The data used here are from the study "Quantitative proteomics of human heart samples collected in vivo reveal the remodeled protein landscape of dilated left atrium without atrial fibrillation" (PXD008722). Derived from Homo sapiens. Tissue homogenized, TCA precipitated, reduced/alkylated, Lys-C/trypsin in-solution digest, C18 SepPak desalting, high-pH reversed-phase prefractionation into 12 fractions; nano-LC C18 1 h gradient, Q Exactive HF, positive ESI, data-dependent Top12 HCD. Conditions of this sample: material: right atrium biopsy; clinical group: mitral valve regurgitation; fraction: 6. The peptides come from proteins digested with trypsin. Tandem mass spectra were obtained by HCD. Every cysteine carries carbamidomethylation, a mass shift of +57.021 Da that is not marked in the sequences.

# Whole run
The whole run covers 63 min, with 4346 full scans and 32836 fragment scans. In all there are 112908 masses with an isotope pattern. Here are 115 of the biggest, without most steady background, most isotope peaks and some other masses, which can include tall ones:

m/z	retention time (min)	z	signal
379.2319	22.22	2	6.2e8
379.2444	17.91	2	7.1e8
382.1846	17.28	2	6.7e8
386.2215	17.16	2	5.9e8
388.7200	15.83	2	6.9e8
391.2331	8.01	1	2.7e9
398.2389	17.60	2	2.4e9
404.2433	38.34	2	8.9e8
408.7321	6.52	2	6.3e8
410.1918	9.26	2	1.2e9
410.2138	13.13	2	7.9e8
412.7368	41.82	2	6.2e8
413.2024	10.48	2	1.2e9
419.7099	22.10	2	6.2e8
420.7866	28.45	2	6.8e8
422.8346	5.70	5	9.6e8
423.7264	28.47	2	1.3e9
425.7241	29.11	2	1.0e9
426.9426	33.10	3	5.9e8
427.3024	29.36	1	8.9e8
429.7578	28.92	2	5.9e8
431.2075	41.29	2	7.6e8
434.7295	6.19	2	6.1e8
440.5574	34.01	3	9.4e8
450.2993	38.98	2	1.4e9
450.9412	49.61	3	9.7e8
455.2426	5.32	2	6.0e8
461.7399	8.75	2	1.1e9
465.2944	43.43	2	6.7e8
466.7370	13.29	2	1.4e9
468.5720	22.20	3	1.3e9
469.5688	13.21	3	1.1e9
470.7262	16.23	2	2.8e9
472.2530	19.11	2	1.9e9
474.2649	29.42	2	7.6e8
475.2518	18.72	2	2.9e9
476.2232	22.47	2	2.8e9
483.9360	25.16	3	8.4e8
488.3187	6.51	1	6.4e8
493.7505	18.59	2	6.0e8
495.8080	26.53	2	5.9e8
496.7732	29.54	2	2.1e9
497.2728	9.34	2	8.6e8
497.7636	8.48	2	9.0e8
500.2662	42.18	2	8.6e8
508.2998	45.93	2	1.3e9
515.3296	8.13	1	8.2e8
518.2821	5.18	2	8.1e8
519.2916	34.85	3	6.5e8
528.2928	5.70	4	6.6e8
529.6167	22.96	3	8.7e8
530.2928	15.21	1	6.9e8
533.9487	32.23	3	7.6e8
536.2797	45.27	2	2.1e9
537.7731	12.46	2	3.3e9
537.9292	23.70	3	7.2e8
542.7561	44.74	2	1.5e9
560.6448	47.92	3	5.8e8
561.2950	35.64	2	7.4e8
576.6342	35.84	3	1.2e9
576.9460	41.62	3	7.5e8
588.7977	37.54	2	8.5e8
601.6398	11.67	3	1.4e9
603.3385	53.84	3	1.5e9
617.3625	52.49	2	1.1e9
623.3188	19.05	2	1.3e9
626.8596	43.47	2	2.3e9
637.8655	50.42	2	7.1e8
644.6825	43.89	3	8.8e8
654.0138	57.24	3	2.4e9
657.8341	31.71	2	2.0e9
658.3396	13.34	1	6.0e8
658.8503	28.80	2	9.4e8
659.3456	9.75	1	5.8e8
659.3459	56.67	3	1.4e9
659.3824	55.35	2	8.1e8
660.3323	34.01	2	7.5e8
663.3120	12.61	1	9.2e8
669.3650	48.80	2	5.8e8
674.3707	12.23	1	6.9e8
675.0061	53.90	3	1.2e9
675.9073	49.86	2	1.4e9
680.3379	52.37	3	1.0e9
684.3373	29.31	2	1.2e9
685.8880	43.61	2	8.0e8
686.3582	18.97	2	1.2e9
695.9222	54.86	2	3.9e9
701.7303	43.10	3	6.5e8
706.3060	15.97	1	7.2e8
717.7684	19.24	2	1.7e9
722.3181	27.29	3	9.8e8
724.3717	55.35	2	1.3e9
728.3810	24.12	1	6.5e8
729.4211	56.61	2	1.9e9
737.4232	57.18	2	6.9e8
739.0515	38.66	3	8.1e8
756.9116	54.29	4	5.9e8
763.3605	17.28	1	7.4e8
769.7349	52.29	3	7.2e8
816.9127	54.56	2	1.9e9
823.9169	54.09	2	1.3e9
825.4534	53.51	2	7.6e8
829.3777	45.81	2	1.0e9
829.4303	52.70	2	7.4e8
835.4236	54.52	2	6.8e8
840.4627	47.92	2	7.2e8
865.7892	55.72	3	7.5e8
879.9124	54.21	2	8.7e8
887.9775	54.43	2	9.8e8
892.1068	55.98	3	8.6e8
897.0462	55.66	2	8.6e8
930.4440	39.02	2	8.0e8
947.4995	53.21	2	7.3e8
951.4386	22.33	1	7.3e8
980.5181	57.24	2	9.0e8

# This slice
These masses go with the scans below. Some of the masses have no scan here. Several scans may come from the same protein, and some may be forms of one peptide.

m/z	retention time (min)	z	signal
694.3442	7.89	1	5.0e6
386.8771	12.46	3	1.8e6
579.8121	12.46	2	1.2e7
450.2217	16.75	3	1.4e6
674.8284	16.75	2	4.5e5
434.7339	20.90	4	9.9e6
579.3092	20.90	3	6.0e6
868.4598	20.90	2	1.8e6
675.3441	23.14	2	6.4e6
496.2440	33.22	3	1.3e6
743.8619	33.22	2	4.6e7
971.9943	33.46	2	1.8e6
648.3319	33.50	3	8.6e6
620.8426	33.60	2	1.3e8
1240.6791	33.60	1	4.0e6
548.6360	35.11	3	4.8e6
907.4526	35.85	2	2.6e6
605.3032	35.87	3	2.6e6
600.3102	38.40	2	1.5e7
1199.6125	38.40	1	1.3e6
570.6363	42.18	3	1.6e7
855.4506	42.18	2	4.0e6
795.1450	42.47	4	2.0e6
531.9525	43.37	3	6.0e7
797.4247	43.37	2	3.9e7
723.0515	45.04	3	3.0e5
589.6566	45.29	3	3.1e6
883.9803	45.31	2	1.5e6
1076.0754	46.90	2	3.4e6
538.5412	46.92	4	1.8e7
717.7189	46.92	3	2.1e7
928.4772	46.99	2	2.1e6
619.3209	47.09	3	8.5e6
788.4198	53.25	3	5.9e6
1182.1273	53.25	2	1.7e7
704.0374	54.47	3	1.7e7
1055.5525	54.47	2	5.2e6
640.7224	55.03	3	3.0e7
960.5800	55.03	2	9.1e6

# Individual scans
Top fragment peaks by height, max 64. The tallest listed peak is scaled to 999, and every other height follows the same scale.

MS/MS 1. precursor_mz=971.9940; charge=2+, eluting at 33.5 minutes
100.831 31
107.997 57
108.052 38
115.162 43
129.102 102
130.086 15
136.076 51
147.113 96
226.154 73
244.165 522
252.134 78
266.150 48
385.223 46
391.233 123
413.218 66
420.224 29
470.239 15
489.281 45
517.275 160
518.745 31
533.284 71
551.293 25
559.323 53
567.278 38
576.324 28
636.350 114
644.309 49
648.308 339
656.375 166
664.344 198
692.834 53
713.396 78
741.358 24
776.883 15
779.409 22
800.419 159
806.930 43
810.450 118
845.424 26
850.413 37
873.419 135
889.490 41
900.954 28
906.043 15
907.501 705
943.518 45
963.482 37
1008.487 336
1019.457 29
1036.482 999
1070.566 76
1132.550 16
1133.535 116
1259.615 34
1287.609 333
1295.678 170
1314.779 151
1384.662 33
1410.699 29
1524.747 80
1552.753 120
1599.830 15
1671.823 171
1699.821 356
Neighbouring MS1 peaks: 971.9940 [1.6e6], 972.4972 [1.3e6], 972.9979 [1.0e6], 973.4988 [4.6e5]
Annotation: 129.102 y1-H2O; 130.086 y1-NH3; 136.076 Y immonium; 147.113 y1; 226.154 y2-H2O; 244.165 y2; 252.134 PPG internal; 266.150 PPA internal; 391.233 y3; 413.218 PPAF internal; 420.224 PGPPA internal; 517.275 PPGPPA internal; 518.745 b9(2+); 533.284 b5; 559.323 y5; 644.309 b12(2+); 648.308 b6; 656.375 y6; 692.834 b13(2+); 713.396 y7; 741.358 b14(2+); 776.883 b15(2+); 810.450 y8; 845.424 a8; 850.413 b16(2+); 873.419 b8; 900.954 y16(2+); 907.501 y9; 963.482 p-NH3(2+); 1008.487 a9; 1019.457 b9-NH3; 1036.482 b9; 1070.566 y10; 1133.535 b10; 1259.615 a12; 1287.609 b12; 1295.678 y12; 1384.662 b13; 1410.699 y13; 1524.747 a15; 1552.753 b15; 1671.823 a16; 1699.821 b16
Suggested sequence: AAYARDPQYPPGPPAFPK
Confidence: high, 99%

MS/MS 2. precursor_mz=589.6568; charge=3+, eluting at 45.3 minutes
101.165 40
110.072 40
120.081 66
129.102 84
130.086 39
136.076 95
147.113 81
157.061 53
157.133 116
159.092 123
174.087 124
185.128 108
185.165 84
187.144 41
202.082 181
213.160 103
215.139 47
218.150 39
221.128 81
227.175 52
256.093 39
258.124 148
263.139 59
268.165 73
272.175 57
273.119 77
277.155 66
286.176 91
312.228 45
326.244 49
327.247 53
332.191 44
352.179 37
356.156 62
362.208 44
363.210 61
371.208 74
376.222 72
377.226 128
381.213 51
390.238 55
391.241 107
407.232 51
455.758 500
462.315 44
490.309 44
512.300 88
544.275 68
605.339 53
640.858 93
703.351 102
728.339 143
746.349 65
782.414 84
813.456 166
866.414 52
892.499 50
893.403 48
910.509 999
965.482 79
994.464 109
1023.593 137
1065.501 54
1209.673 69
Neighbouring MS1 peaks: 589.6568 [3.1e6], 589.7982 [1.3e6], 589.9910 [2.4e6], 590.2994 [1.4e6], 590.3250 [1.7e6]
Annotation: 129.102 y1-H2O; 130.086 y1-NH3; 147.113 y1; 157.133 LA-CO internal; 159.092 W immonium; 174.087 a2; 185.128 LA internal; 187.144 TL-CO internal; 202.082 b2; 215.139 TL internal; 218.150 y2; 256.093 b3-NH3; 258.124 AW internal; 268.165 ATL-H2O internal; 273.119 b3; 286.176 ATL internal; 332.191 y4; 356.156 b4-H2O; 371.208 LAW internal; 407.232 y8(2+); 455.758 y9(2+); 512.300 y10(2+); 605.339 y11(2+); 640.858 y12(2+); 813.456 y8; 892.499 y9-H2O; 910.509 y9; 1023.593 y10; 1209.673 y11
Suggested sequence: NSATLAWLPPLRDGGAK
Confidence: high, 99%

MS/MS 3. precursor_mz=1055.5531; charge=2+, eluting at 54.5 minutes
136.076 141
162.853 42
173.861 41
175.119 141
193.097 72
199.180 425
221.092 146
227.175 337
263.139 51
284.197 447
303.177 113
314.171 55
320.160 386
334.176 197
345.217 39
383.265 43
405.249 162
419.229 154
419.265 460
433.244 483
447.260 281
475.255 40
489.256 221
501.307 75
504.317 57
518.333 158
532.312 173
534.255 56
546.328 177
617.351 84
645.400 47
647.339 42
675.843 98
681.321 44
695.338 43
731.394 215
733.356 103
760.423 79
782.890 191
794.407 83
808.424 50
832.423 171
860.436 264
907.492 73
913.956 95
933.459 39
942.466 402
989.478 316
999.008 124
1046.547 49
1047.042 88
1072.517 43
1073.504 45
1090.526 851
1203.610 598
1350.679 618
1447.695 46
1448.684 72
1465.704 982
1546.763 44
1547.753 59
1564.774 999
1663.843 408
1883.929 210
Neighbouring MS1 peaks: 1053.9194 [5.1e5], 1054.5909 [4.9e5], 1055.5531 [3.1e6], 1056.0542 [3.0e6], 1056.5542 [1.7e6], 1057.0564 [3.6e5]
Annotation: 136.076 Y immonium; 175.119 y1; 193.097 GY-CO internal; 199.180 a2; 221.092 GY internal; 227.175 b2; 263.139 YV internal; 284.197 b3; 303.177 y2; 314.171 VVD internal; 320.160 GYV internal; 334.176 IGY internal; 419.229 GYVV internal; 419.265 a4; 433.244 IGYV internal; 447.260 b4; 475.255 VDFL internal; 489.256 y3; 518.333 a5; 546.328 b5; 617.351 y4; 645.400 b6; 675.843 y10(2+); 731.394 y5; 733.356 y11(2+); 760.423 b7; 782.890 y12(2+); 832.423 y13(2+); 860.436 y6; 907.492 b8; 913.956 y14(2+); 933.459 y15-H2O(2+); 942.466 y15(2+); 989.478 y7; 999.008 y16(2+); 1046.547 p-H2O(2+); 1047.042 p-NH3(2+); 1072.517 y8-H2O; 1073.504 y8-NH3; 1090.526 y8; 1203.610 y9; 1350.679 y10; 1447.695 y11-H2O; 1448.684 y11-NH3; 1465.704 y11; 1546.763 y12-H2O; 1547.753 y12-NH3; 1564.774 y12; 1663.843 y13; 1883.929 y15
Suggested sequence: IIGYVVDFLTEENKWQR
Confidence: high, 99%

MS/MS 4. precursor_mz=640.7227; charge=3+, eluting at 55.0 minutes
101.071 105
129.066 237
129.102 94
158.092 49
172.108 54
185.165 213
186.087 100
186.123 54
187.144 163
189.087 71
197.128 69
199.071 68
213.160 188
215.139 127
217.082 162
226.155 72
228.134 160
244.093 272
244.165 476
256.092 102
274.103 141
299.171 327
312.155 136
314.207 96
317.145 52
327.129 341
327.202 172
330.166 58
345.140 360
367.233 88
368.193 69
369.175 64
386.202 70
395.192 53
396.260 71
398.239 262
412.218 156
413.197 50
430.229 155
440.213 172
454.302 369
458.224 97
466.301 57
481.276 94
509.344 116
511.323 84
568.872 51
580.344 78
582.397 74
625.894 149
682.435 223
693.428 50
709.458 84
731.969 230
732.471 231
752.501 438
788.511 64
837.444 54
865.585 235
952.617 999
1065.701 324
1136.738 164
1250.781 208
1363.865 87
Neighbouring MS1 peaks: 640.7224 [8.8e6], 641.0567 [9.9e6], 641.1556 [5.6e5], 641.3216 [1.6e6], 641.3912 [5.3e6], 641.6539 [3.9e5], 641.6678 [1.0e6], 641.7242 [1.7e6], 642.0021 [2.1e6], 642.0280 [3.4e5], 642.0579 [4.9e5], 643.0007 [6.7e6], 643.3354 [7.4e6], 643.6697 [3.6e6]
Annotation: 101.071 a2; 129.066 b2; 129.102 y1-H2O; 158.092 NA-CO internal; 185.165 IV-CO internal; 186.087 NA internal; 186.123 GK internal; 187.144 TI-CO internal; 189.087 DT-CO internal; 197.128 TI-H2O internal; 199.071 DT-H2O internal; 213.160 IV internal; 215.139 TI internal; 217.082 DT internal; 226.155 y2-H2O; 228.134 LN internal; 244.093 b3; 244.165 y2; 256.092 GDT-H2O internal; 274.103 GDT internal; 299.171 LNA internal; 312.155 DTI-H2O internal; 314.207 TIV internal; 317.145 a4; 327.129 b4-H2O; 327.202 VLN internal; 330.166 DTI internal; 345.140 b4; 386.202 NAIS internal; 396.260 LGKP internal; 398.239 VLNA internal; 430.229 a5; 440.213 b5-H2O; 454.302 y4; 458.224 b5; 568.872 y11(2+); 582.397 y5; 625.894 y12(2+); 682.435 y13(2+); 731.969 y14(2+); 732.471 y14(2+) 13C; 752.501 y7; 788.511 y15(2+); 837.444 b9-H2O; 865.585 y8; 952.617 y9; 1065.701 y10; 1136.738 y11; 1250.781 y12; 1363.865 y13
Suggested sequence: AGDTIVLNAISILGKPLPK
Confidence: high, 99%

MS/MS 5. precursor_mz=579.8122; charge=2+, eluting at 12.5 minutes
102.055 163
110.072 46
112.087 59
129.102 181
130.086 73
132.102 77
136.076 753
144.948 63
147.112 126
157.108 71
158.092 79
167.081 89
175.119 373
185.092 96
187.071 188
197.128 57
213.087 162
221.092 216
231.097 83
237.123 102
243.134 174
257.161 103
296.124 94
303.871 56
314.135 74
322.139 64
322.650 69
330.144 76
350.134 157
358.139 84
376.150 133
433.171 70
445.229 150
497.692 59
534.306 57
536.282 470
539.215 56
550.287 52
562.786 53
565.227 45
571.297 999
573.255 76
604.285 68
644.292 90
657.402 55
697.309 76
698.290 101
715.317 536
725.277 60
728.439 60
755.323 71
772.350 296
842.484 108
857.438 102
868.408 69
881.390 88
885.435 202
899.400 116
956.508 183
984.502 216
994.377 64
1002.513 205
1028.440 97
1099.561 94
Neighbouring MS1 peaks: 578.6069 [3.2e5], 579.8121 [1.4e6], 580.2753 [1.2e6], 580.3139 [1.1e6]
Annotation: 112.087 R-NH3 immonium; 157.108 y1-H2O; 158.092 y1-NH3; 175.119 y1; 257.161 y2-NH3; 314.135 b6-NH3(2+); 322.650 b6(2+); 571.297 p-NH3(2+); 573.255 b5; 644.292 b6; 657.402 y6; 728.439 y7; 755.323 b7-NH3; 772.350 b7; 842.484 y8; 857.438 a8; 868.408 b8-NH3; 885.435 b8; 956.508 a9; 984.502 b9; 1002.513 y9
Suggested sequence: RCNAAAQLVR
Confidence: high, 99%

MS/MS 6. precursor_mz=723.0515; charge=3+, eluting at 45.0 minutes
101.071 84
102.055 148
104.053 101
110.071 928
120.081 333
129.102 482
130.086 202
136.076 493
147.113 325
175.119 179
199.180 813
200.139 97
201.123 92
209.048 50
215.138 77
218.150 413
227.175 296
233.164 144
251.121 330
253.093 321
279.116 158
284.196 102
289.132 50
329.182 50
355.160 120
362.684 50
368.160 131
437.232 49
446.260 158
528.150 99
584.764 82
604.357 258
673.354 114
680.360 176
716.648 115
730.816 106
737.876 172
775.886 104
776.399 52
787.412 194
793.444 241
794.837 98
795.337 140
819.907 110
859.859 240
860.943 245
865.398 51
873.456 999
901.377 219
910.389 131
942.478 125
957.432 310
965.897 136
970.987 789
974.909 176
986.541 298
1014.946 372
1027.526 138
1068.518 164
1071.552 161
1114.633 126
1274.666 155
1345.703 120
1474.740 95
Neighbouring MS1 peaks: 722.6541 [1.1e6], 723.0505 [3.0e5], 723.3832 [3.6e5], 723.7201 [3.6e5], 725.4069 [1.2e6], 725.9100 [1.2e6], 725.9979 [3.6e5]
Annotation: 102.055 E immonium; 120.081 F immonium; 136.076 Y immonium; 175.119 y1; 199.180 a2; 227.175 b2; 284.196 b3; 289.132 CK internal; 368.160 GYF internal; 437.232 y7(2+); 604.357 y4; 673.354 y11(2+); 737.876 y12(2+); 776.399 y6; 787.412 y13(2+); 860.943 y14(2+); 873.456 y7; 942.478 y15(2+); 970.987 y16(2+); 986.541 y8; 1027.526 y17(2+); 1114.633 y9; 1274.666 y10; 1345.703 y11; 1474.740 y12
Suggested sequence: IIGYFVEACKLPGDKW(+15.99)VR
Confidence: medium, 70%

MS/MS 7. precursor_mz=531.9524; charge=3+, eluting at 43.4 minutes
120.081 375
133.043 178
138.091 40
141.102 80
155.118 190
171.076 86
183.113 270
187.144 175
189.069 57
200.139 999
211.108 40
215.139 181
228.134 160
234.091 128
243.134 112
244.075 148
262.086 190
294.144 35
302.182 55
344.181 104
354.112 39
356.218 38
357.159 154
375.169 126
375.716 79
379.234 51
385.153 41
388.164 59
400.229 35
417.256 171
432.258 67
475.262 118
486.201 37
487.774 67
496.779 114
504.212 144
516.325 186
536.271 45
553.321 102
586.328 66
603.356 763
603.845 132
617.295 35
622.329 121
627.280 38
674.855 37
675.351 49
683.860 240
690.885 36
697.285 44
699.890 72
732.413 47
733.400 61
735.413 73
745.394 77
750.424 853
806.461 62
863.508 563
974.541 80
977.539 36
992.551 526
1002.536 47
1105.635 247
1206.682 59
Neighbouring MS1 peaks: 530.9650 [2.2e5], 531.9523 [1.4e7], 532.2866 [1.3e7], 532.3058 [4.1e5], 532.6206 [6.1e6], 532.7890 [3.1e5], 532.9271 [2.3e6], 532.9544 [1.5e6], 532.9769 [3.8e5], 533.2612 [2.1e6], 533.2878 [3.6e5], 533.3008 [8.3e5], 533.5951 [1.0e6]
Annotation: 120.081 F immonium; 133.043 C(cam) immonium; 187.144 TL-CO internal; 200.139 a2; 211.108 b2-NH3; 215.139 TL internal; 228.134 b2; 234.091 CT-CO internal; 243.134 LE internal; 244.075 CT-H2O internal; 262.086 CT internal; 302.182 y5(2+); 344.181 TLE internal; 356.218 LEL internal; 357.159 LCT-H2O internal; 375.169 LCT internal; 375.716 y6(2+); 388.164 b3; 400.229 y3-NH3; 417.256 y3; 432.258 y7(2+); 487.774 y8-H2O(2+); 496.779 y8(2+); 504.212 CTLE internal; 516.325 y4; 553.321 y9(2+); 586.328 y5-NH3; 603.356 y5; 603.845 y10(2+); 674.855 y11-H2O(2+); 675.351 y11-NH3(2+); 683.860 y11(2+); 732.413 y6-H2O; 733.400 y6-NH3; 750.424 y6; 863.508 y7; 974.541 y8-H2O; 992.551 y8; 1105.635 y9; 1206.682 y10
Suggested sequence: NLCTLELFSVNRK
Confidence: high, 99%

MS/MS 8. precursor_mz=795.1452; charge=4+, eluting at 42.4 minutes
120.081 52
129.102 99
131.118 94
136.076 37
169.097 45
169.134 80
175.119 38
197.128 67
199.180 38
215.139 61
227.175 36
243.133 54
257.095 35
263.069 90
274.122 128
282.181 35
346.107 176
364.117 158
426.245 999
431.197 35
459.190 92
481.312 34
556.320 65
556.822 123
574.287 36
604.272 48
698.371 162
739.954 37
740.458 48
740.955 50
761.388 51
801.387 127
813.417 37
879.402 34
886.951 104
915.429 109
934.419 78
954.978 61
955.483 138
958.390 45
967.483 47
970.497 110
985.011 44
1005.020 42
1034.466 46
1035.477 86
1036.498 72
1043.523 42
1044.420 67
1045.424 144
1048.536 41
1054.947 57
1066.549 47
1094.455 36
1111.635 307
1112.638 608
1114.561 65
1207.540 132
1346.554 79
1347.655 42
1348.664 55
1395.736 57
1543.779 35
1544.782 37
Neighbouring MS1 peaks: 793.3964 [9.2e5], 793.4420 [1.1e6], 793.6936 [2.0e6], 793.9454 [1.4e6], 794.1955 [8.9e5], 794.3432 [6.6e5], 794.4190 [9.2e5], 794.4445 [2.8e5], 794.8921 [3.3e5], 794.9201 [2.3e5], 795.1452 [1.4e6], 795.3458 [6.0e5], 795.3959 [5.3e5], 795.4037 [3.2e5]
Annotation: 120.081 F immonium; 136.076 Y immonium; 175.119 y1; 274.122 b2; 282.181 PAI internal; 426.245 y4; 431.197 b7-H2O(2+); 481.312 PAIAK internal; 574.287 PVFTE internal; 604.272 b11(2+); 698.371 y13(2+); 801.387 y7; 813.417 y15(2+); 879.402 b7; 886.951 y16(2+); 915.429 y8; 985.011 y18(2+); 1043.523 y9; 1114.561 y10; 1207.540 b11; 1395.736 y13
Suggested sequence: ICAENKYGVGDPVFTEPAIAKNPYDPPGR at M+2
Confidence: fairly high, 90%

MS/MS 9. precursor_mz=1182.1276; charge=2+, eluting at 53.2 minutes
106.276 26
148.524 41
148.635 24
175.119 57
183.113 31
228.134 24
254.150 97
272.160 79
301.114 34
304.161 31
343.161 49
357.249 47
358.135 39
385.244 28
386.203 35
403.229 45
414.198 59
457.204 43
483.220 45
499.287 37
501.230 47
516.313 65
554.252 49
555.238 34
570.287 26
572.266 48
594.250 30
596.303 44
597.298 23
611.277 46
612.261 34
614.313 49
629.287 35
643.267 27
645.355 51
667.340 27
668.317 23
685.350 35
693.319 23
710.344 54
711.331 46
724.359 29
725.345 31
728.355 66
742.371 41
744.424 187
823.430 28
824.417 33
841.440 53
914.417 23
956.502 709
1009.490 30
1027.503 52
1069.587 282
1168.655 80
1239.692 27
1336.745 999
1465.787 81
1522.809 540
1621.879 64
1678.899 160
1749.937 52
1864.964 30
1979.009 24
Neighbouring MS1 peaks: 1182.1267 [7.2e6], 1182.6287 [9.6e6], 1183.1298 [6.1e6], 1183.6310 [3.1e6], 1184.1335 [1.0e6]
Annotation: 175.119 y1; 183.113 b2-H2O; 228.134 IN internal; 254.150 b3-H2O; 272.160 b3; 301.114 NDA internal; 304.161 y2; 343.161 IND internal; 357.249 a4; 358.135 NDAG internal; 385.244 b4; 386.203 y3-NH3; 403.229 y3; 414.198 AIND internal; 499.287 b5; 516.313 y4; 596.303 b6-H2O; 614.313 b6; 645.355 y5; 667.340 b7-H2O; 668.317 b7-NH3; 685.350 b7; 724.359 b8-H2O; 725.345 b8-NH3; 742.371 b8; 744.424 y6; 823.430 b9-H2O; 824.417 b9-NH3; 841.440 b9; 956.502 y8; 1009.490 b11-H2O; 1027.503 b11; 1069.587 y9; 1168.655 y10; 1239.692 y11; 1336.745 y12; 1465.787 y13; 1522.809 y14; 1621.879 y15; 1678.899 y16; 1749.937 y17; 1864.964 y18; 1979.009 y19
Suggested sequence: ISAINDAGVGEPAVIPDVEIVER
Confidence: high, 99%

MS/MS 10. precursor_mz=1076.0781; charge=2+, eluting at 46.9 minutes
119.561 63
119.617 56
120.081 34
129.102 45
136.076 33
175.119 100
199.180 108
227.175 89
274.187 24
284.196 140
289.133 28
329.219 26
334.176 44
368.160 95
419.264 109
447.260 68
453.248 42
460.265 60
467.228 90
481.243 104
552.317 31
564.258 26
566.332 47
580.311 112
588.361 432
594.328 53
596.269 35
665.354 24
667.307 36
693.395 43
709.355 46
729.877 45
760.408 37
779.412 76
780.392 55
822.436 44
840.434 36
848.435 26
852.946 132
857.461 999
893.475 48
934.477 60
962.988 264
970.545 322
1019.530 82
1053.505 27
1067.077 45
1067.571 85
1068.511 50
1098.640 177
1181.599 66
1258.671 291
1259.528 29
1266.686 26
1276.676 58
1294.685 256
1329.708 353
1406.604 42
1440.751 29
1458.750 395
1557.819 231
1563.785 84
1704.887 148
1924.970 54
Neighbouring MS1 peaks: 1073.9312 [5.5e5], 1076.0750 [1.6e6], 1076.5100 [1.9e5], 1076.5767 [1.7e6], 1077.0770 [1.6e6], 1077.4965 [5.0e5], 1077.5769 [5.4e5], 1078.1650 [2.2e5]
Annotation: 120.081 F immonium; 136.076 Y immonium; 175.119 y1; 199.180 a2; 227.175 b2; 274.187 y2; 284.196 b3; 289.133 CK internal; 334.176 IGY internal; 368.160 GYF internal; 419.264 a4; 447.260 b4; 460.265 y3; 467.228 GYFV internal; 481.243 IGYF internal; 566.332 a5; 588.361 y4; 594.328 b5; 665.354 y11(2+); 693.395 b6; 729.877 y12(2+); 760.408 y6; 779.412 y13(2+); 822.436 b7; 840.434 y7-NH3; 852.946 y14(2+); 857.461 y7; 893.475 b8; 934.477 y15(2+); 962.988 y16(2+); 970.545 y8; 1019.530 y17(2+); 1053.505 b9; 1067.077 p-H2O(2+); 1067.571 p-H2O(2+) 13C; 1098.640 y9; 1181.599 b10; 1258.671 y10; 1266.686 a11; 1276.676 b11-H2O; 1294.685 b11; 1329.708 y11; 1440.751 y12-H2O; 1458.750 y12; 1557.819 y13; 1563.785 b14; 1704.887 y14; 1924.970 y16
Suggested sequence: IIGYFVEACKLPGDKWVR
Confidence: high, 99%

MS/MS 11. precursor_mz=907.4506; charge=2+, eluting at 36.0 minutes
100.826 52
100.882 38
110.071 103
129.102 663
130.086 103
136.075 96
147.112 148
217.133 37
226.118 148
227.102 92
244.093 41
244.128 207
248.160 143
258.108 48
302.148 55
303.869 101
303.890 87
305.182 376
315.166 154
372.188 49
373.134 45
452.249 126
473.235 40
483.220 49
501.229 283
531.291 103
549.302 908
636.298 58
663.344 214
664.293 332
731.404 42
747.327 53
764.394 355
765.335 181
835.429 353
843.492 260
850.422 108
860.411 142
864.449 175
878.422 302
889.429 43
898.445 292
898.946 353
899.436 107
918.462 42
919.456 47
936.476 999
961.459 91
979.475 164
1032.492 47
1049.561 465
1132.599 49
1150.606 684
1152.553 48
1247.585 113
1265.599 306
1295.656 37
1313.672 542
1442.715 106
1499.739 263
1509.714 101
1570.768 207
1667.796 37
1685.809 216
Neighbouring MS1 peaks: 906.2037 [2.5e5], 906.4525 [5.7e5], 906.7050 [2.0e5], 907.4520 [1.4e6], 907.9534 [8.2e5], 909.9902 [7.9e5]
Annotation: 129.102 y1-H2O; 130.086 y1-NH3; 136.075 Y immonium; 147.112 y1; 226.118 b2-H2O; 227.102 b2-NH3; 244.093 DAG internal; 244.128 b2; 248.160 y2; 258.108 AGE internal; 302.148 PFG internal; 305.182 y3; 315.166 b3; 372.188 b4; 373.134 DAGE internal; 452.249 y4; 473.235 a5; 483.220 b5-H2O; 501.229 b5; 531.291 y5-H2O; 549.302 y5; 636.298 a6; 663.344 y6; 664.293 b6; 747.327 b7-H2O; 764.394 y7; 765.335 b7; 835.429 y8; 860.411 b8-H2O; 878.422 b8; 898.445 p-H2O(2+); 898.946 p-H2O(2+) 13C; 918.462 y9-H2O; 919.456 y9-NH3; 936.476 y9; 961.459 b9-H2O; 979.475 b9; 1032.492 b10-H2O; 1049.561 y10; 1132.599 y11-H2O; 1150.606 y11; 1247.585 b12-H2O; 1265.599 b12; 1295.656 y12-H2O; 1313.672 y12; 1442.715 y13; 1499.739 y14; 1509.714 b14; 1570.768 y15; 1667.796 b16; 1685.809 y16
Suggested sequence: KDAGEYTITATNPFGTK
Confidence: high, 99%

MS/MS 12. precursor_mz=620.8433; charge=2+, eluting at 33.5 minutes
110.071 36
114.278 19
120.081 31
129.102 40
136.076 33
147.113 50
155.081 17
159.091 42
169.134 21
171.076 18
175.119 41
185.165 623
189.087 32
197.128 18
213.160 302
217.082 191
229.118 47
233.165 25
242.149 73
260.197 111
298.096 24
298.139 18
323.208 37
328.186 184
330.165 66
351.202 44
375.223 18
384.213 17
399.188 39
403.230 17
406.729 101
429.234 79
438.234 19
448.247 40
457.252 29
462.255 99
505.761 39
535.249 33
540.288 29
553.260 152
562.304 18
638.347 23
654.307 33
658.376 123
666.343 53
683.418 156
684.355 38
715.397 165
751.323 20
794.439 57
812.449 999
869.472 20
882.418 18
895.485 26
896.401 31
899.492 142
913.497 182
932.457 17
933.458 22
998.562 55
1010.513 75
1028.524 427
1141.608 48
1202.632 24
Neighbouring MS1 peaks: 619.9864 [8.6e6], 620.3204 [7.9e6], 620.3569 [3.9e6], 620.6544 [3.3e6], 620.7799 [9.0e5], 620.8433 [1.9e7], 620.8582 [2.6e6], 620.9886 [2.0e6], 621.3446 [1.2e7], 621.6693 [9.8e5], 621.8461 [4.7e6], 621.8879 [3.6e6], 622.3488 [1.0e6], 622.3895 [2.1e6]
Annotation: 129.102 y1-H2O; 147.113 y1; 155.081 PG internal; 169.134 PV-CO internal; 185.165 a2; 189.087 DT-CO internal; 197.128 PV internal; 213.160 b2; 217.082 DT internal; 229.118 LD internal; 260.197 y2; 328.186 b3; 330.165 LDT internal; 351.202 PGPV internal; 375.223 y3; 399.188 PVSD internal; 406.729 y8(2+); 429.234 b4; 438.234 PGPVS internal; 448.247 y9-H2O(2+); 457.252 y9(2+); 462.255 y4; 505.761 y10-H2O(2+); 553.260 PGPVSD internal; 562.304 y11-H2O(2+); 658.376 y6; 715.397 y7; 794.439 y8-H2O; 812.449 y8; 895.485 y9-H2O; 913.497 y9; 1010.513 y10-H2O; 1028.524 y10; 1141.608 y11
Suggested sequence: VLDTPGPVSDLK
Confidence: high, 99%

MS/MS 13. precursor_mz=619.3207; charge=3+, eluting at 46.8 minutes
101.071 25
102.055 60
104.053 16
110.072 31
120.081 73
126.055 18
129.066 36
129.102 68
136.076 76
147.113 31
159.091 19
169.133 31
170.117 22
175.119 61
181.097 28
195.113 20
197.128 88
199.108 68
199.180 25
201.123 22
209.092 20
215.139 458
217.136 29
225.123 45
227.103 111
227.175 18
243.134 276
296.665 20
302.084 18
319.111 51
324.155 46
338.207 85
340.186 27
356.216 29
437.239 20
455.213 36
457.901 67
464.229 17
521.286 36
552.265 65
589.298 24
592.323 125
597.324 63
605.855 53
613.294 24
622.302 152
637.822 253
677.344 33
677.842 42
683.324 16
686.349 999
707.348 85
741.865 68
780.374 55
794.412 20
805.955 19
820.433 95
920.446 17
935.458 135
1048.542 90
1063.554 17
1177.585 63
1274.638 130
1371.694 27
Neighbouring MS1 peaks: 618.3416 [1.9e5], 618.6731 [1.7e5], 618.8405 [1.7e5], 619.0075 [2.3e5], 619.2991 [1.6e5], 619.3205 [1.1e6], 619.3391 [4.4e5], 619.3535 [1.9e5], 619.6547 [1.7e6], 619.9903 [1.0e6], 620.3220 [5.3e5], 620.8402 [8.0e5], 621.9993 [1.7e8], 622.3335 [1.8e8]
Annotation: 102.055 a1; 104.053 M immonium; 129.102 y1-H2O; 147.113 y1; 195.113 PP internal; 199.108 EP-CO internal; 199.180 IL-CO internal; 209.092 EP-H2O internal; 215.139 a2; 225.123 b2-H2O; 227.103 EP internal; 227.175 IL internal; 243.134 b2; 296.665 y5(2+); 324.155 EPP internal; 338.207 b3-H2O; 340.186 LEP internal; 356.216 b3; 437.239 LEPP internal; 455.213 PEID internal; 521.286 y4; 552.265 PPEID internal; 589.298 y10(2+); 592.323 y5; 637.822 y11(2+); 677.344 y12-H2O(2+); 677.842 y12-NH3(2+); 683.324 PEIDLD internal; 686.349 y12(2+); 707.348 y6; 741.865 y13-H2O(2+); 820.433 y7; 935.458 y8; 1048.542 y9; 1177.585 y10; 1274.638 y11; 1371.694 y12
Suggested sequence: EILEPPEIDLDASMRK
Confidence: high, 99%

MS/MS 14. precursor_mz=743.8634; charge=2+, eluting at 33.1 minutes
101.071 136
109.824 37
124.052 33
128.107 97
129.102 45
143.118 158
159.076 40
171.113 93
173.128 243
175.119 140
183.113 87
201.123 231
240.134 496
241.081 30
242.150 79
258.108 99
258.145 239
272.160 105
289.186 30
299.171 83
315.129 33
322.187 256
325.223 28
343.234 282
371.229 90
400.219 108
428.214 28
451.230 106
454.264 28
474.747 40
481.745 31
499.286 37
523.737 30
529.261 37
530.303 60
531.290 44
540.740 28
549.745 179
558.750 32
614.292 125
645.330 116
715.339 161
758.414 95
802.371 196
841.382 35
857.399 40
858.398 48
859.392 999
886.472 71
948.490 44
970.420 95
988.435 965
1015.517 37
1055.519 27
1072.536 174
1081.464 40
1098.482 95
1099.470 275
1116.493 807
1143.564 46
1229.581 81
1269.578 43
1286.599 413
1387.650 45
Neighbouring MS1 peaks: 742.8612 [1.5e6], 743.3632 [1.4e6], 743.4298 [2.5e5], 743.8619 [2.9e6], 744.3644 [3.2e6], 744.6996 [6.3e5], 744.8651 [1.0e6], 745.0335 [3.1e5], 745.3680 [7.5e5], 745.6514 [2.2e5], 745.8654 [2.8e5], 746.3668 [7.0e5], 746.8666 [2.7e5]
Annotation: 101.071 Q immonium; 143.118 GL-CO internal; 159.076 TG internal; 171.113 GL internal; 173.128 a2; 175.119 y1; 183.113 b2-H2O; 201.123 b2; 240.134 b3-H2O; 242.150 LQ internal; 258.108 QE internal; 258.145 b3; 272.160 TGL internal; 299.171 GLQ internal; 315.129 QEG internal; 322.187 y2; 343.234 a4; 371.229 b4; 400.219 TGLQ internal; 428.214 GLQE internal; 451.230 y3; 499.286 b5; 549.745 y9-H2O(2+); 558.750 y9(2+); 614.292 y4; 715.339 y5; 802.371 y6; 841.382 y7-H2O; 859.392 y7; 970.420 y8-H2O; 988.435 y8; 1098.482 y9-H2O; 1099.470 y9-NH3; 1116.493 y9; 1229.581 y10; 1269.578 y11-NH3; 1286.599 y11; 1387.650 y12
Suggested sequence: VTGLQEGSTYEFR
Confidence: high, 99%

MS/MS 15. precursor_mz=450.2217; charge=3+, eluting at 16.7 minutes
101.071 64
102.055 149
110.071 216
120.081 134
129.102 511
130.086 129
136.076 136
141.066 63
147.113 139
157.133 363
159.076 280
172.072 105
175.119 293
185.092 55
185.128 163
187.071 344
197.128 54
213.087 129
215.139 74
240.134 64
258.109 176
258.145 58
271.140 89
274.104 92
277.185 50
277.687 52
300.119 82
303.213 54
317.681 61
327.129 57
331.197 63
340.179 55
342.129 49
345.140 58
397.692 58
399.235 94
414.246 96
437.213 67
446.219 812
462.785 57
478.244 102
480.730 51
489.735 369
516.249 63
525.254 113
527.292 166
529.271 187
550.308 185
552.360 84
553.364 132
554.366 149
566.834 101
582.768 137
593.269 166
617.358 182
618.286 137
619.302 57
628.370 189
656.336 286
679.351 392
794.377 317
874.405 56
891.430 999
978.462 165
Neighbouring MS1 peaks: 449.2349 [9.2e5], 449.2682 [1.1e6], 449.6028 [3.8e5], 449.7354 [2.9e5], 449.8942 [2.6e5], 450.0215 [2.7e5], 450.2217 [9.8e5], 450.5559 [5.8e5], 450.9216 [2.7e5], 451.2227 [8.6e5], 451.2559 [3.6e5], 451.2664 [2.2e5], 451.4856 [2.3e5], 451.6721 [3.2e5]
Annotation: 102.055 E immonium; 141.066 AS-H2O internal; 157.133 a2; 159.076 AS internal; 175.119 y1; 185.092 SP internal; 185.128 b2; 187.071 AD internal; 213.087 PD internal; 258.109 ADA internal; 274.104 DAS internal; 300.119 SPD internal; 303.213 y2; 340.179 y5(2+); 342.129 PDE internal; 345.140 ADAS internal; 397.692 y6(2+); 437.213 y7-H2O(2+); 446.219 y7(2+); 480.730 y8-H2O(2+); 489.735 y8(2+); 516.249 y9-H2O(2+); 525.254 y9(2+); 550.308 y4; 582.768 y10(2+); 618.286 y11(2+); 679.351 y5; 794.377 y6; 874.405 y7-NH3; 891.430 y7; 978.462 y8
Suggested sequence: IADASPDEGW(+3.99)KR
Confidence: fairly high, 90%

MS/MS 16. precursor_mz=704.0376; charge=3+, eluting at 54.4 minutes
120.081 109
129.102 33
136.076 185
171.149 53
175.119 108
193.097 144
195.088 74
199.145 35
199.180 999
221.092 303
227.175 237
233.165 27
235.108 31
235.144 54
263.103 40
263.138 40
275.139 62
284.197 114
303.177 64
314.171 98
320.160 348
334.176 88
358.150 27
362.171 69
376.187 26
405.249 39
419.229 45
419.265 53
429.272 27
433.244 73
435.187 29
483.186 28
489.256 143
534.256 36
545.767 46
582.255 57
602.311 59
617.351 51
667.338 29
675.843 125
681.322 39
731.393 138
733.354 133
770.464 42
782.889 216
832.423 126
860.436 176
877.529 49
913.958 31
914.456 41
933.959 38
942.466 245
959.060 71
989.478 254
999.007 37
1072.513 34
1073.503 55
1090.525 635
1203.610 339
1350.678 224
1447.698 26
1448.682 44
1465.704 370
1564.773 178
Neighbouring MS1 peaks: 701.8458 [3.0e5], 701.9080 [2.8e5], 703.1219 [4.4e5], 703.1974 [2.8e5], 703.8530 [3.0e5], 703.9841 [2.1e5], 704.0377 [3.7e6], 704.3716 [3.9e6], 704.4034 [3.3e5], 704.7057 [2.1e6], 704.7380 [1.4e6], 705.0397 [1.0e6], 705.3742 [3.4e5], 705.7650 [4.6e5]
The same neutral mass as scan 3, in a different charge state and at about the same time. Shared peaks include that scan's y11, y11(2+), y12, y12(2+), y13(2+), y14(2+), y15(2+) and y16(2+).
Annotation: 120.081 F immonium; 136.076 Y immonium; 171.149 VV-CO internal; 175.119 y1; 193.097 GY-CO internal; 199.145 VV internal; 199.180 a2; 221.092 GY internal; 227.175 b2; 235.108 DF-CO internal; 235.144 YV-CO internal; 263.103 DF internal; 263.138 YV internal; 284.197 b3; 303.177 y2; 314.171 VVD internal; 320.160 GYV internal; 334.176 IGY internal; 362.171 VDF internal; 376.187 DFL internal; 419.229 GYVV internal; 433.244 IGYV internal; 489.256 y3; 545.767 y8(2+); 602.311 y9(2+); 617.351 y4; 675.843 y10(2+); 731.393 y5; 733.354 y11(2+); 782.889 y12(2+); 832.423 y13(2+); 860.436 y6; 913.958 y14(2+); 914.456 y14(2+) 13C; 933.959 y15-NH3(2+); 942.466 y15(2+); 989.478 y7; 999.007 y16(2+); 1072.513 y8-H2O; 1073.503 y8-NH3; 1090.525 y8; 1203.610 y9; 1350.678 y10; 1447.698 y11-H2O; 1448.682 y11-NH3; 1465.704 y11; 1564.773 y12
Suggested sequence: IIGYVVDFLTEENKWQR
Confidence: high, 99%

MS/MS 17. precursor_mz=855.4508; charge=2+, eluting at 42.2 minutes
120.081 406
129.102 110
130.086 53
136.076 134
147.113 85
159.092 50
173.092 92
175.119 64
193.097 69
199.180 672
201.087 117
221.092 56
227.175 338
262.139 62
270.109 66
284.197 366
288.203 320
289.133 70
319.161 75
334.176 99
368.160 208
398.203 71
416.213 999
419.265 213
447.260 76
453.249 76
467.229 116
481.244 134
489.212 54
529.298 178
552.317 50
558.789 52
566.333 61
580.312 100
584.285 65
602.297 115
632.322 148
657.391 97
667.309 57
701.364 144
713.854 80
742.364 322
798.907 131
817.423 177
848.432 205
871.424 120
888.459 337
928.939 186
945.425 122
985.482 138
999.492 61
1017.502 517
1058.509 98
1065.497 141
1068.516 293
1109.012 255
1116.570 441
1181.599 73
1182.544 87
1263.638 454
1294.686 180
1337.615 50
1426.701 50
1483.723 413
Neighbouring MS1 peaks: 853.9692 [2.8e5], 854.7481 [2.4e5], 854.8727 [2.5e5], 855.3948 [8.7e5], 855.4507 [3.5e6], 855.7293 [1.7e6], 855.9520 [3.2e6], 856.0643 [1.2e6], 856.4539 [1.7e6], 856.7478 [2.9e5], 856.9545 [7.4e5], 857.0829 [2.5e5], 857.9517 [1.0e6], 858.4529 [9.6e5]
Against scan 10, this peptide measures about 441.25 Da lighter. The peaks in common include that scan's b2, b3, b4, b10 and b11. Moved by the same mass: that scan's y6 to 319.161 (y3 here), y7 to 416.213 (y4 here), y8 to 529.298 (y5 here), y9 to 657.391 (y6 here), y10 to 817.423 (y7 here).
Annotation: 120.081 F immonium; 129.102 y1-H2O; 130.086 y1-NH3; 136.076 Y immonium; 147.113 y1; 173.092 EA-CO internal; 193.097 GY-CO internal; 199.180 a2; 201.087 EA internal; 221.092 GY internal; 227.175 b2; 262.139 y2; 270.109 PGD internal; 284.197 b3; 289.133 CK internal; 319.161 y3; 334.176 IGY internal; 368.160 GYF internal; 398.203 y4-H2O; 416.213 y4; 419.265 a4; 447.260 b4; 467.229 GYFV internal; 481.244 IGYF internal; 489.212 EACK internal; 529.298 y5; 558.789 y10(2+); 632.322 y11(2+); 657.391 y6; 713.854 y12(2+); 742.364 y13(2+); 798.907 y14(2+); 817.423 y7; 888.459 y8; 999.492 y9-H2O; 1017.502 y9; 1116.570 y10; 1181.599 b10; 1263.638 y11; 1294.686 b11; 1426.701 y12; 1483.723 y13
Suggested sequence: IIGYFVEACKLPGDK
Confidence: high, 99%

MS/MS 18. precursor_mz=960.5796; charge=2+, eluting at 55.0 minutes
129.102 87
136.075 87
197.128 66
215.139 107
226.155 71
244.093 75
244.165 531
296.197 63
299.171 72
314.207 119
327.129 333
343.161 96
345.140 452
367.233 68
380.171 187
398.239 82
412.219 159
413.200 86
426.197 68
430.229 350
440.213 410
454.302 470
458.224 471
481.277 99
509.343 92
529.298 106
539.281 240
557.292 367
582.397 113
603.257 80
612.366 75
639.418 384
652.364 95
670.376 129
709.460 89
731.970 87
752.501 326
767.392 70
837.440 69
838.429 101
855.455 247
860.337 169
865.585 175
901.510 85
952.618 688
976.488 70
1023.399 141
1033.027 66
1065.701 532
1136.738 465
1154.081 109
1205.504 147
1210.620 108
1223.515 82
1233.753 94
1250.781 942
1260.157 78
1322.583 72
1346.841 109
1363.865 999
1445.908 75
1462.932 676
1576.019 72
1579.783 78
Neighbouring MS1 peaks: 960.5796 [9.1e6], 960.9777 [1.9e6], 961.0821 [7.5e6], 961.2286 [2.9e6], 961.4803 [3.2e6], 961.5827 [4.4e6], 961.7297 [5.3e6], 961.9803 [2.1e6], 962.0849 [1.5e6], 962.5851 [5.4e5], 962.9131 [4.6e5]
Same neutral mass as scan 4, in a different charge state and at about the same time. Shared peaks include that scan's y7, y8, y9, y10, y11, y12, y13 and y14(2+).
Annotation: 129.102 y1-H2O; 197.128 TI-H2O internal; 215.139 TI internal; 226.155 y2-H2O; 244.093 b3; 244.165 y2; 296.197 TIV-H2O internal; 299.171 LNA internal; 314.207 TIV internal; 327.129 b4-H2O; 345.140 b4; 398.239 VLNA internal; 430.229 a5; 440.213 b5-H2O; 454.302 y4; 458.224 b5; 529.298 a6; 539.281 b6-H2O; 557.292 b6; 582.397 y5; 639.418 y6; 652.364 b7-H2O; 670.376 b7; 731.970 y14(2+); 752.501 y7; 767.392 b8-NH3; 837.440 b9-H2O; 838.429 b9-NH3; 855.455 b9; 865.585 y8; 952.618 y9; 1065.701 y10; 1136.738 y11; 1233.753 y12-NH3; 1250.781 y12; 1346.841 y13-NH3; 1363.865 y13; 1445.908 y14-NH3; 1462.932 y14; 1576.019 y15
Suggested sequence: AGDTIVLNAISILGKPLPK
Confidence: high, 99%

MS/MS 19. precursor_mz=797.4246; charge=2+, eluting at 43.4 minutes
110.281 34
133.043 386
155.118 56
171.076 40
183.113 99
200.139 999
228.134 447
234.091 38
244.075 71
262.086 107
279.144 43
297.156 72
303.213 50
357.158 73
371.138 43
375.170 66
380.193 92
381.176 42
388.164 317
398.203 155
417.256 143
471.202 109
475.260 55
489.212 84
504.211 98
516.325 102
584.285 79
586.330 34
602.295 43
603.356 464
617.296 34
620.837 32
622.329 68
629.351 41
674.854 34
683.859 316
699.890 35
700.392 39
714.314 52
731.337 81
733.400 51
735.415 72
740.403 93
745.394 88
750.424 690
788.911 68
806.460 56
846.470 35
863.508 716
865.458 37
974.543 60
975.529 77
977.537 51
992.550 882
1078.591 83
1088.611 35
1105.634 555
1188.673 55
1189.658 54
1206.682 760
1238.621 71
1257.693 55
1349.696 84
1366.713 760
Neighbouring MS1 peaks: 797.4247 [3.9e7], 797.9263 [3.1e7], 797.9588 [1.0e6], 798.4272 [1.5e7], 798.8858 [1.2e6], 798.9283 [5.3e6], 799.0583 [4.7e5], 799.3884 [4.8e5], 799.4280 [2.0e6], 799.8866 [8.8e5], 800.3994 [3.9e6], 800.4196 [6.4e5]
The same neutral mass as scan 7, at another charge and at about the same time. The peaks in common include that scan's y4, y5, y6, y7, y8, y9, y10 and y11(2+).
Annotation: 133.043 C(cam) immonium; 200.139 a2; 228.134 b2; 234.091 CT-CO internal; 244.075 CT-H2O internal; 262.086 CT internal; 303.213 y2; 357.158 LCT-H2O internal; 371.138 b3-NH3; 375.170 LCT internal; 388.164 b3; 417.256 y3; 471.202 b4-H2O; 489.212 b4; 504.211 CTLE internal; 516.325 y4; 584.285 b5-H2O; 586.330 y5-NH3; 602.295 b5; 603.356 y5; 674.854 y11-H2O(2+); 683.859 y11(2+); 714.314 b6-NH3; 731.337 b6; 733.400 y6-NH3; 740.403 y12(2+); 750.424 y6; 788.911 p-NH3(2+); 863.508 y7; 974.543 y8-H2O; 975.529 y8-NH3; 992.550 y8; 1088.611 y9-NH3; 1105.634 y9; 1188.673 y10-H2O; 1189.658 y10-NH3; 1206.682 y10; 1349.696 y11-NH3; 1366.713 y11
Suggested sequence: NLCTLELFSVNRK
Confidence: high, 99%

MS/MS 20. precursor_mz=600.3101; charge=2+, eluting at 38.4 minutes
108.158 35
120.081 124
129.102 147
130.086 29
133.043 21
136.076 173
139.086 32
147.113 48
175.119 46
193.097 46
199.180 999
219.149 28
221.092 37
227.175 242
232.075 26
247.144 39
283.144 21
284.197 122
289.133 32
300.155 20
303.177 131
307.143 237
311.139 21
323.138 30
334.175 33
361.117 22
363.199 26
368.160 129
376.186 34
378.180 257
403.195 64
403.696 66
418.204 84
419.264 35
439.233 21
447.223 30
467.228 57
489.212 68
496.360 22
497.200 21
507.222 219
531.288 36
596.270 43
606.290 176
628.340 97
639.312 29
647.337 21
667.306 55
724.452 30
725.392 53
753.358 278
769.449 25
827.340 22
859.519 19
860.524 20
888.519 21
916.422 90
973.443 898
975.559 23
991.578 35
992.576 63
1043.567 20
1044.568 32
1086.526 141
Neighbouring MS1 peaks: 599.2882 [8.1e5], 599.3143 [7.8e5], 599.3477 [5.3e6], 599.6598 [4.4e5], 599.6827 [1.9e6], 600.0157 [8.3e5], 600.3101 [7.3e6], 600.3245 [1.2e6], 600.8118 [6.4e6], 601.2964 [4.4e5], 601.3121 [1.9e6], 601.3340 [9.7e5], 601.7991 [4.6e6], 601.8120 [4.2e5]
Compared with scan 17, the neutral mass is about 510.28 Da lighter. Shared peaks include scan 17's b2, b3 and y1. Shifted by that mass: that scan's y7 to 307.143 (y2 here), y8 to 378.180 (y3 here), y9 to 507.222 (y4 here), y10 to 606.290 (y5 here), y11 to 753.358 (y6 here).
Annotation: 120.081 F immonium; 129.102 y1-H2O; 130.086 y1-NH3; 133.043 C(cam) immonium; 136.076 Y immonium; 147.113 y1; 193.097 GY-CO internal; 199.180 a2; 219.149 FV-CO internal; 221.092 GY internal; 227.175 b2; 232.075 AC internal; 247.144 FV internal; 283.144 YF-CO internal; 284.197 b3; 289.133 y2-H2O; 300.155 VEA internal; 307.143 y2; 311.139 YF internal; 334.175 IGY internal; 361.117 EAC internal; 368.160 GYF internal; 376.186 FVE internal; 378.180 y3; 447.223 FVEA internal; 467.228 GYFV internal; 489.212 y4-H2O; 507.222 y4; 606.290 y5; 753.358 y6; 916.422 y7; 973.443 y8; 1086.526 y9
Suggested sequence: IIGYFVEACK
Confidence: high, 99%

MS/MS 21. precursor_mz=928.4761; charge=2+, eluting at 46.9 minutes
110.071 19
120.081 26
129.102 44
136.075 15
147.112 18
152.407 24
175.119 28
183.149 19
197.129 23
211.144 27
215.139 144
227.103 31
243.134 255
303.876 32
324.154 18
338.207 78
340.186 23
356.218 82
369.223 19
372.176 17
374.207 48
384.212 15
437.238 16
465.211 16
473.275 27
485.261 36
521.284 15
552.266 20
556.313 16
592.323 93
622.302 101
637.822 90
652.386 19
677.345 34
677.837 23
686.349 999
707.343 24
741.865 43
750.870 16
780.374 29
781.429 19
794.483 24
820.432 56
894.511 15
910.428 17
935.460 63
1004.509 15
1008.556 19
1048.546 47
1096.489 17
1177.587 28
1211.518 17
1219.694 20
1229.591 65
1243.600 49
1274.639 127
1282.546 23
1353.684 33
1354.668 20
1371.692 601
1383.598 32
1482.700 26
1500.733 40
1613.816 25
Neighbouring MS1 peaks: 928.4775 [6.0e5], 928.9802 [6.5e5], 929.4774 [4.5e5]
The same neutral mass as scan 13, in a different charge state and at about the same time. Shared peaks include scan 13's y7, y8, y9, y10, y11, y11(2+), y12 and y12(2+).
Annotation: 129.102 y1-H2O; 147.112 y1; 215.139 a2; 227.103 EP internal; 243.134 b2; 324.154 EPP internal; 338.207 b3-H2O; 340.186 LEP internal; 356.218 b3; 437.238 LEPP internal; 485.261 b4; 521.284 y4; 552.266 PPEID internal; 592.323 y5; 637.822 y11(2+); 677.345 y12-H2O(2+); 677.837 y12-NH3(2+); 686.349 y12(2+); 707.343 y6; 741.865 y13-H2O(2+); 750.870 y13(2+); 820.432 y7; 935.460 y8; 1048.546 y9; 1177.587 y10; 1274.639 y11; 1353.684 y12-H2O; 1354.668 y12-NH3; 1371.692 y12; 1500.733 y13; 1613.816 y14
Suggested sequence: EILEPPEIDLDASMRK
Confidence: high, 99%

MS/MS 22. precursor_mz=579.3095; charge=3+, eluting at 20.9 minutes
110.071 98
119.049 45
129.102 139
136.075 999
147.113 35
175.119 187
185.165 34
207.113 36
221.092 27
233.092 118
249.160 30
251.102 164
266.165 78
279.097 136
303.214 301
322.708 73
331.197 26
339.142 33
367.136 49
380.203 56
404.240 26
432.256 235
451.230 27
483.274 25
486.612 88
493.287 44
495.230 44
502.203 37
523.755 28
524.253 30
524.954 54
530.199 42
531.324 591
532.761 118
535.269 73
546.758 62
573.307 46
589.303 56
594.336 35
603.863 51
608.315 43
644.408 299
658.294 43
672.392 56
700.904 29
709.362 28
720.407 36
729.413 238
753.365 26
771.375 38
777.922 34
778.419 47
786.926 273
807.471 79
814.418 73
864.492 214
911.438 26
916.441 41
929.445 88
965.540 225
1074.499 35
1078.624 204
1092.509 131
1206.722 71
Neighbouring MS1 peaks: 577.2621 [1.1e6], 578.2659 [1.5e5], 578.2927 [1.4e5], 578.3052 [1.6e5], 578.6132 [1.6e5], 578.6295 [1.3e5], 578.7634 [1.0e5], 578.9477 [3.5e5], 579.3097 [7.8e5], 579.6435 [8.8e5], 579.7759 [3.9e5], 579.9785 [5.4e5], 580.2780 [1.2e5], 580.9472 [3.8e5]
Annotation: 110.071 H immonium; 136.075 Y immonium; 175.119 y1; 221.092 GY internal; 251.102 a2; 266.165 y4(2+); 279.097 b2; 303.214 y2; 322.708 y5(2+); 367.136 DGGH internal; 380.203 GGHK internal; 404.240 y6(2+); 432.256 y3; 483.274 y8(2+); 486.612 y13(3+); 502.203 a5; 524.954 y14(3+); 530.199 b5; 531.324 y4; 546.758 b10(2+); 573.307 p-H2O(3+); 603.863 y10(2+); 644.408 y5; 658.294 b6; 672.392 y11(2+); 700.904 y12(2+); 720.407 y13-H2O(2+); 729.413 y13(2+); 753.365 b7-H2O; 771.375 b7; 777.922 y14-H2O(2+); 778.419 y14-NH3(2+); 786.926 y14(2+); 807.471 y6; 864.492 y7; 911.438 b9-H2O; 929.445 b9; 965.540 y8; 1074.499 b10-H2O; 1078.624 y9; 1092.509 b10; 1206.722 y10
Suggested sequence: YDGGHKLTGYIVEKR
Confidence: high, 99%

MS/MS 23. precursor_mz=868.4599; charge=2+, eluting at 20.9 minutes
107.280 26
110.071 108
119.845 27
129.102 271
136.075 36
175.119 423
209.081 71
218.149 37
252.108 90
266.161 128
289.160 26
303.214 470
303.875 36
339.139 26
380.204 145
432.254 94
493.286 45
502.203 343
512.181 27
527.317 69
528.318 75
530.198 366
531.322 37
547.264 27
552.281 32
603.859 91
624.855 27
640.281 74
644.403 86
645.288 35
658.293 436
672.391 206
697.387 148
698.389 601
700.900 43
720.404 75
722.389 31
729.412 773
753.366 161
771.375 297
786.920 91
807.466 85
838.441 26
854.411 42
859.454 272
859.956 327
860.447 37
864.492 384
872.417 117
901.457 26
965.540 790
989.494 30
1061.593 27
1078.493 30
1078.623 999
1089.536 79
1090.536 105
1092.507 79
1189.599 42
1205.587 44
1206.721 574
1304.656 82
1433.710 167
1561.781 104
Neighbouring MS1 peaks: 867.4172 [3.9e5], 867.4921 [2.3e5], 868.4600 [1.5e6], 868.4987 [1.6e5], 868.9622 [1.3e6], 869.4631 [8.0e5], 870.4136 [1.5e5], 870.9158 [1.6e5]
The same neutral mass as scan 22, at another charge and at about the same time. Recurring here: scan 22's y8, y9, y10, y10(2+), y11(2+), y12(2+), y13(2+) and y14(2+).
Annotation: 110.071 H immonium; 136.075 Y immonium; 175.119 y1; 252.108 GGH internal; 266.161 HK internal; 303.214 y2; 380.204 GGHK internal; 432.254 y3; 502.203 a5; 512.181 b5-H2O; 530.198 b5; 531.322 y4; 603.859 y10(2+); 640.281 b6-H2O; 644.403 y5; 658.293 b6; 672.391 y11(2+); 700.900 y12(2+); 720.404 y13-H2O(2+); 729.412 y13(2+); 753.366 b7-H2O; 771.375 b7; 786.920 y14(2+); 807.466 y6; 854.411 b8-H2O; 859.454 p-H2O(2+); 859.956 p-NH3(2+); 864.492 y7; 872.417 b8; 965.540 y8; 1061.593 y9-NH3; 1078.623 y9; 1092.507 b10; 1205.587 b11; 1206.721 y10; 1304.656 b12; 1433.710 b13; 1561.781 b14
Suggested sequence: YDGGHKLTGYIVEKR
Confidence: high, 99%

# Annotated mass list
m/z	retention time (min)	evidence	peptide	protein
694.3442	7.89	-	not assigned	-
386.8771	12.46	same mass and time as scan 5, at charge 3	RCNAAAQLVR	TTN
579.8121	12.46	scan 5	RCNAAAQLVR	TTN
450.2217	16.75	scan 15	IADASPDEGW(+3.99)KR	TTN
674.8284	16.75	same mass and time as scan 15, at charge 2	IADASPDEGW(+3.99)KR	TTN
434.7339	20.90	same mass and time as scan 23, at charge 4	YDGGHKLTGYIVEKR	TTN
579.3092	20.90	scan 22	YDGGHKLTGYIVEKR	TTN
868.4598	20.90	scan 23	YDGGHKLTGYIVEKR	TTN
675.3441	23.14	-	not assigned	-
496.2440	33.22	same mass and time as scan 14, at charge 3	VTGLQEGSTYEFR	TTN
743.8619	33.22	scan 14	VTGLQEGSTYEFR	TTN
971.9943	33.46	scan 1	AAYARDPQYPPGPPAFPK	TTN
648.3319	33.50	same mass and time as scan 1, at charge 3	AAYARDPQYPPGPPAFPK	TTN
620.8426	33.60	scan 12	VLDTPGPVSDLK	TTN
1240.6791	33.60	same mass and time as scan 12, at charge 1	VLDTPGPVSDLK	TTN
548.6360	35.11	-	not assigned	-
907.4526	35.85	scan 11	KDAGEYTITATNPFGTK	TTN
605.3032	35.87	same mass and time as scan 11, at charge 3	KDAGEYTITATNPFGTK	TTN
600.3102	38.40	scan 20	IIGYFVEACK	TTN
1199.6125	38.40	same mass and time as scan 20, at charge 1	IIGYFVEACK	TTN
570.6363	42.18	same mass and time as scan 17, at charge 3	IIGYFVEACKLPGDK	TTN
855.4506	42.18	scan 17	IIGYFVEACKLPGDK	TTN
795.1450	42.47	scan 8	ICAENKYGVGDPVFTEPAIAKNPYDPPGR at M+2	TTN
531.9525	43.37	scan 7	NLCTLELFSVNRK	TTN
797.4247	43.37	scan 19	NLCTLELFSVNRK	TTN
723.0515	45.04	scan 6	IIGYFVEACKLPGDKW(+15.99)VR (uncertain)	TTN, if the peptide is right
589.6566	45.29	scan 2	NSATLAWLPPLRDGGAK	TTN
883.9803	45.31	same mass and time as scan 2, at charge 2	NSATLAWLPPLRDGGAK	TTN
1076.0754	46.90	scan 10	IIGYFVEACKLPGDKWVR	TTN
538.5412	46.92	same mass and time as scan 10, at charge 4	IIGYFVEACKLPGDKWVR	TTN
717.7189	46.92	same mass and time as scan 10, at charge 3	IIGYFVEACKLPGDKWVR	TTN
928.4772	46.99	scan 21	EILEPPEIDLDASMRK	TTN
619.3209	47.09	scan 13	EILEPPEIDLDASMRK	TTN
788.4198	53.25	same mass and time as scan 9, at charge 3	ISAINDAGVGEPAVIPDVEIVER	TTN
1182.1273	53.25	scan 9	ISAINDAGVGEPAVIPDVEIVER	TTN
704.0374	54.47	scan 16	IIGYVVDFLTEENKWQR	TTN
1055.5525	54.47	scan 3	IIGYVVDFLTEENKWQR	TTN
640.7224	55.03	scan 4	AGDTIVLNAISILGKPLPK	TTN
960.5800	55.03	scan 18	AGDTIVLNAISILGKPLPK	TTN

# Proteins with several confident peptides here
- Scans 1, 2, 3, 4, 5, 7, 8, 9, 10, 11, 12, 13, 14, 15, 16, 17, 18, 19, 20, 21, 22 and 23: 17 peptides of Titin (TTN, Q8WZ42). These scans cover residues 19466-19486, 19526-19541, 19622-19633, 19740-19756, 20148-20165, 20276-20288, 20389-20417, 20506-20523, 20842-20858, 21226-21240, 21319-21337, 21372-21388, 21560-21572 and 21675-21697 of its 34350 residues. Scan 6 may belong here too.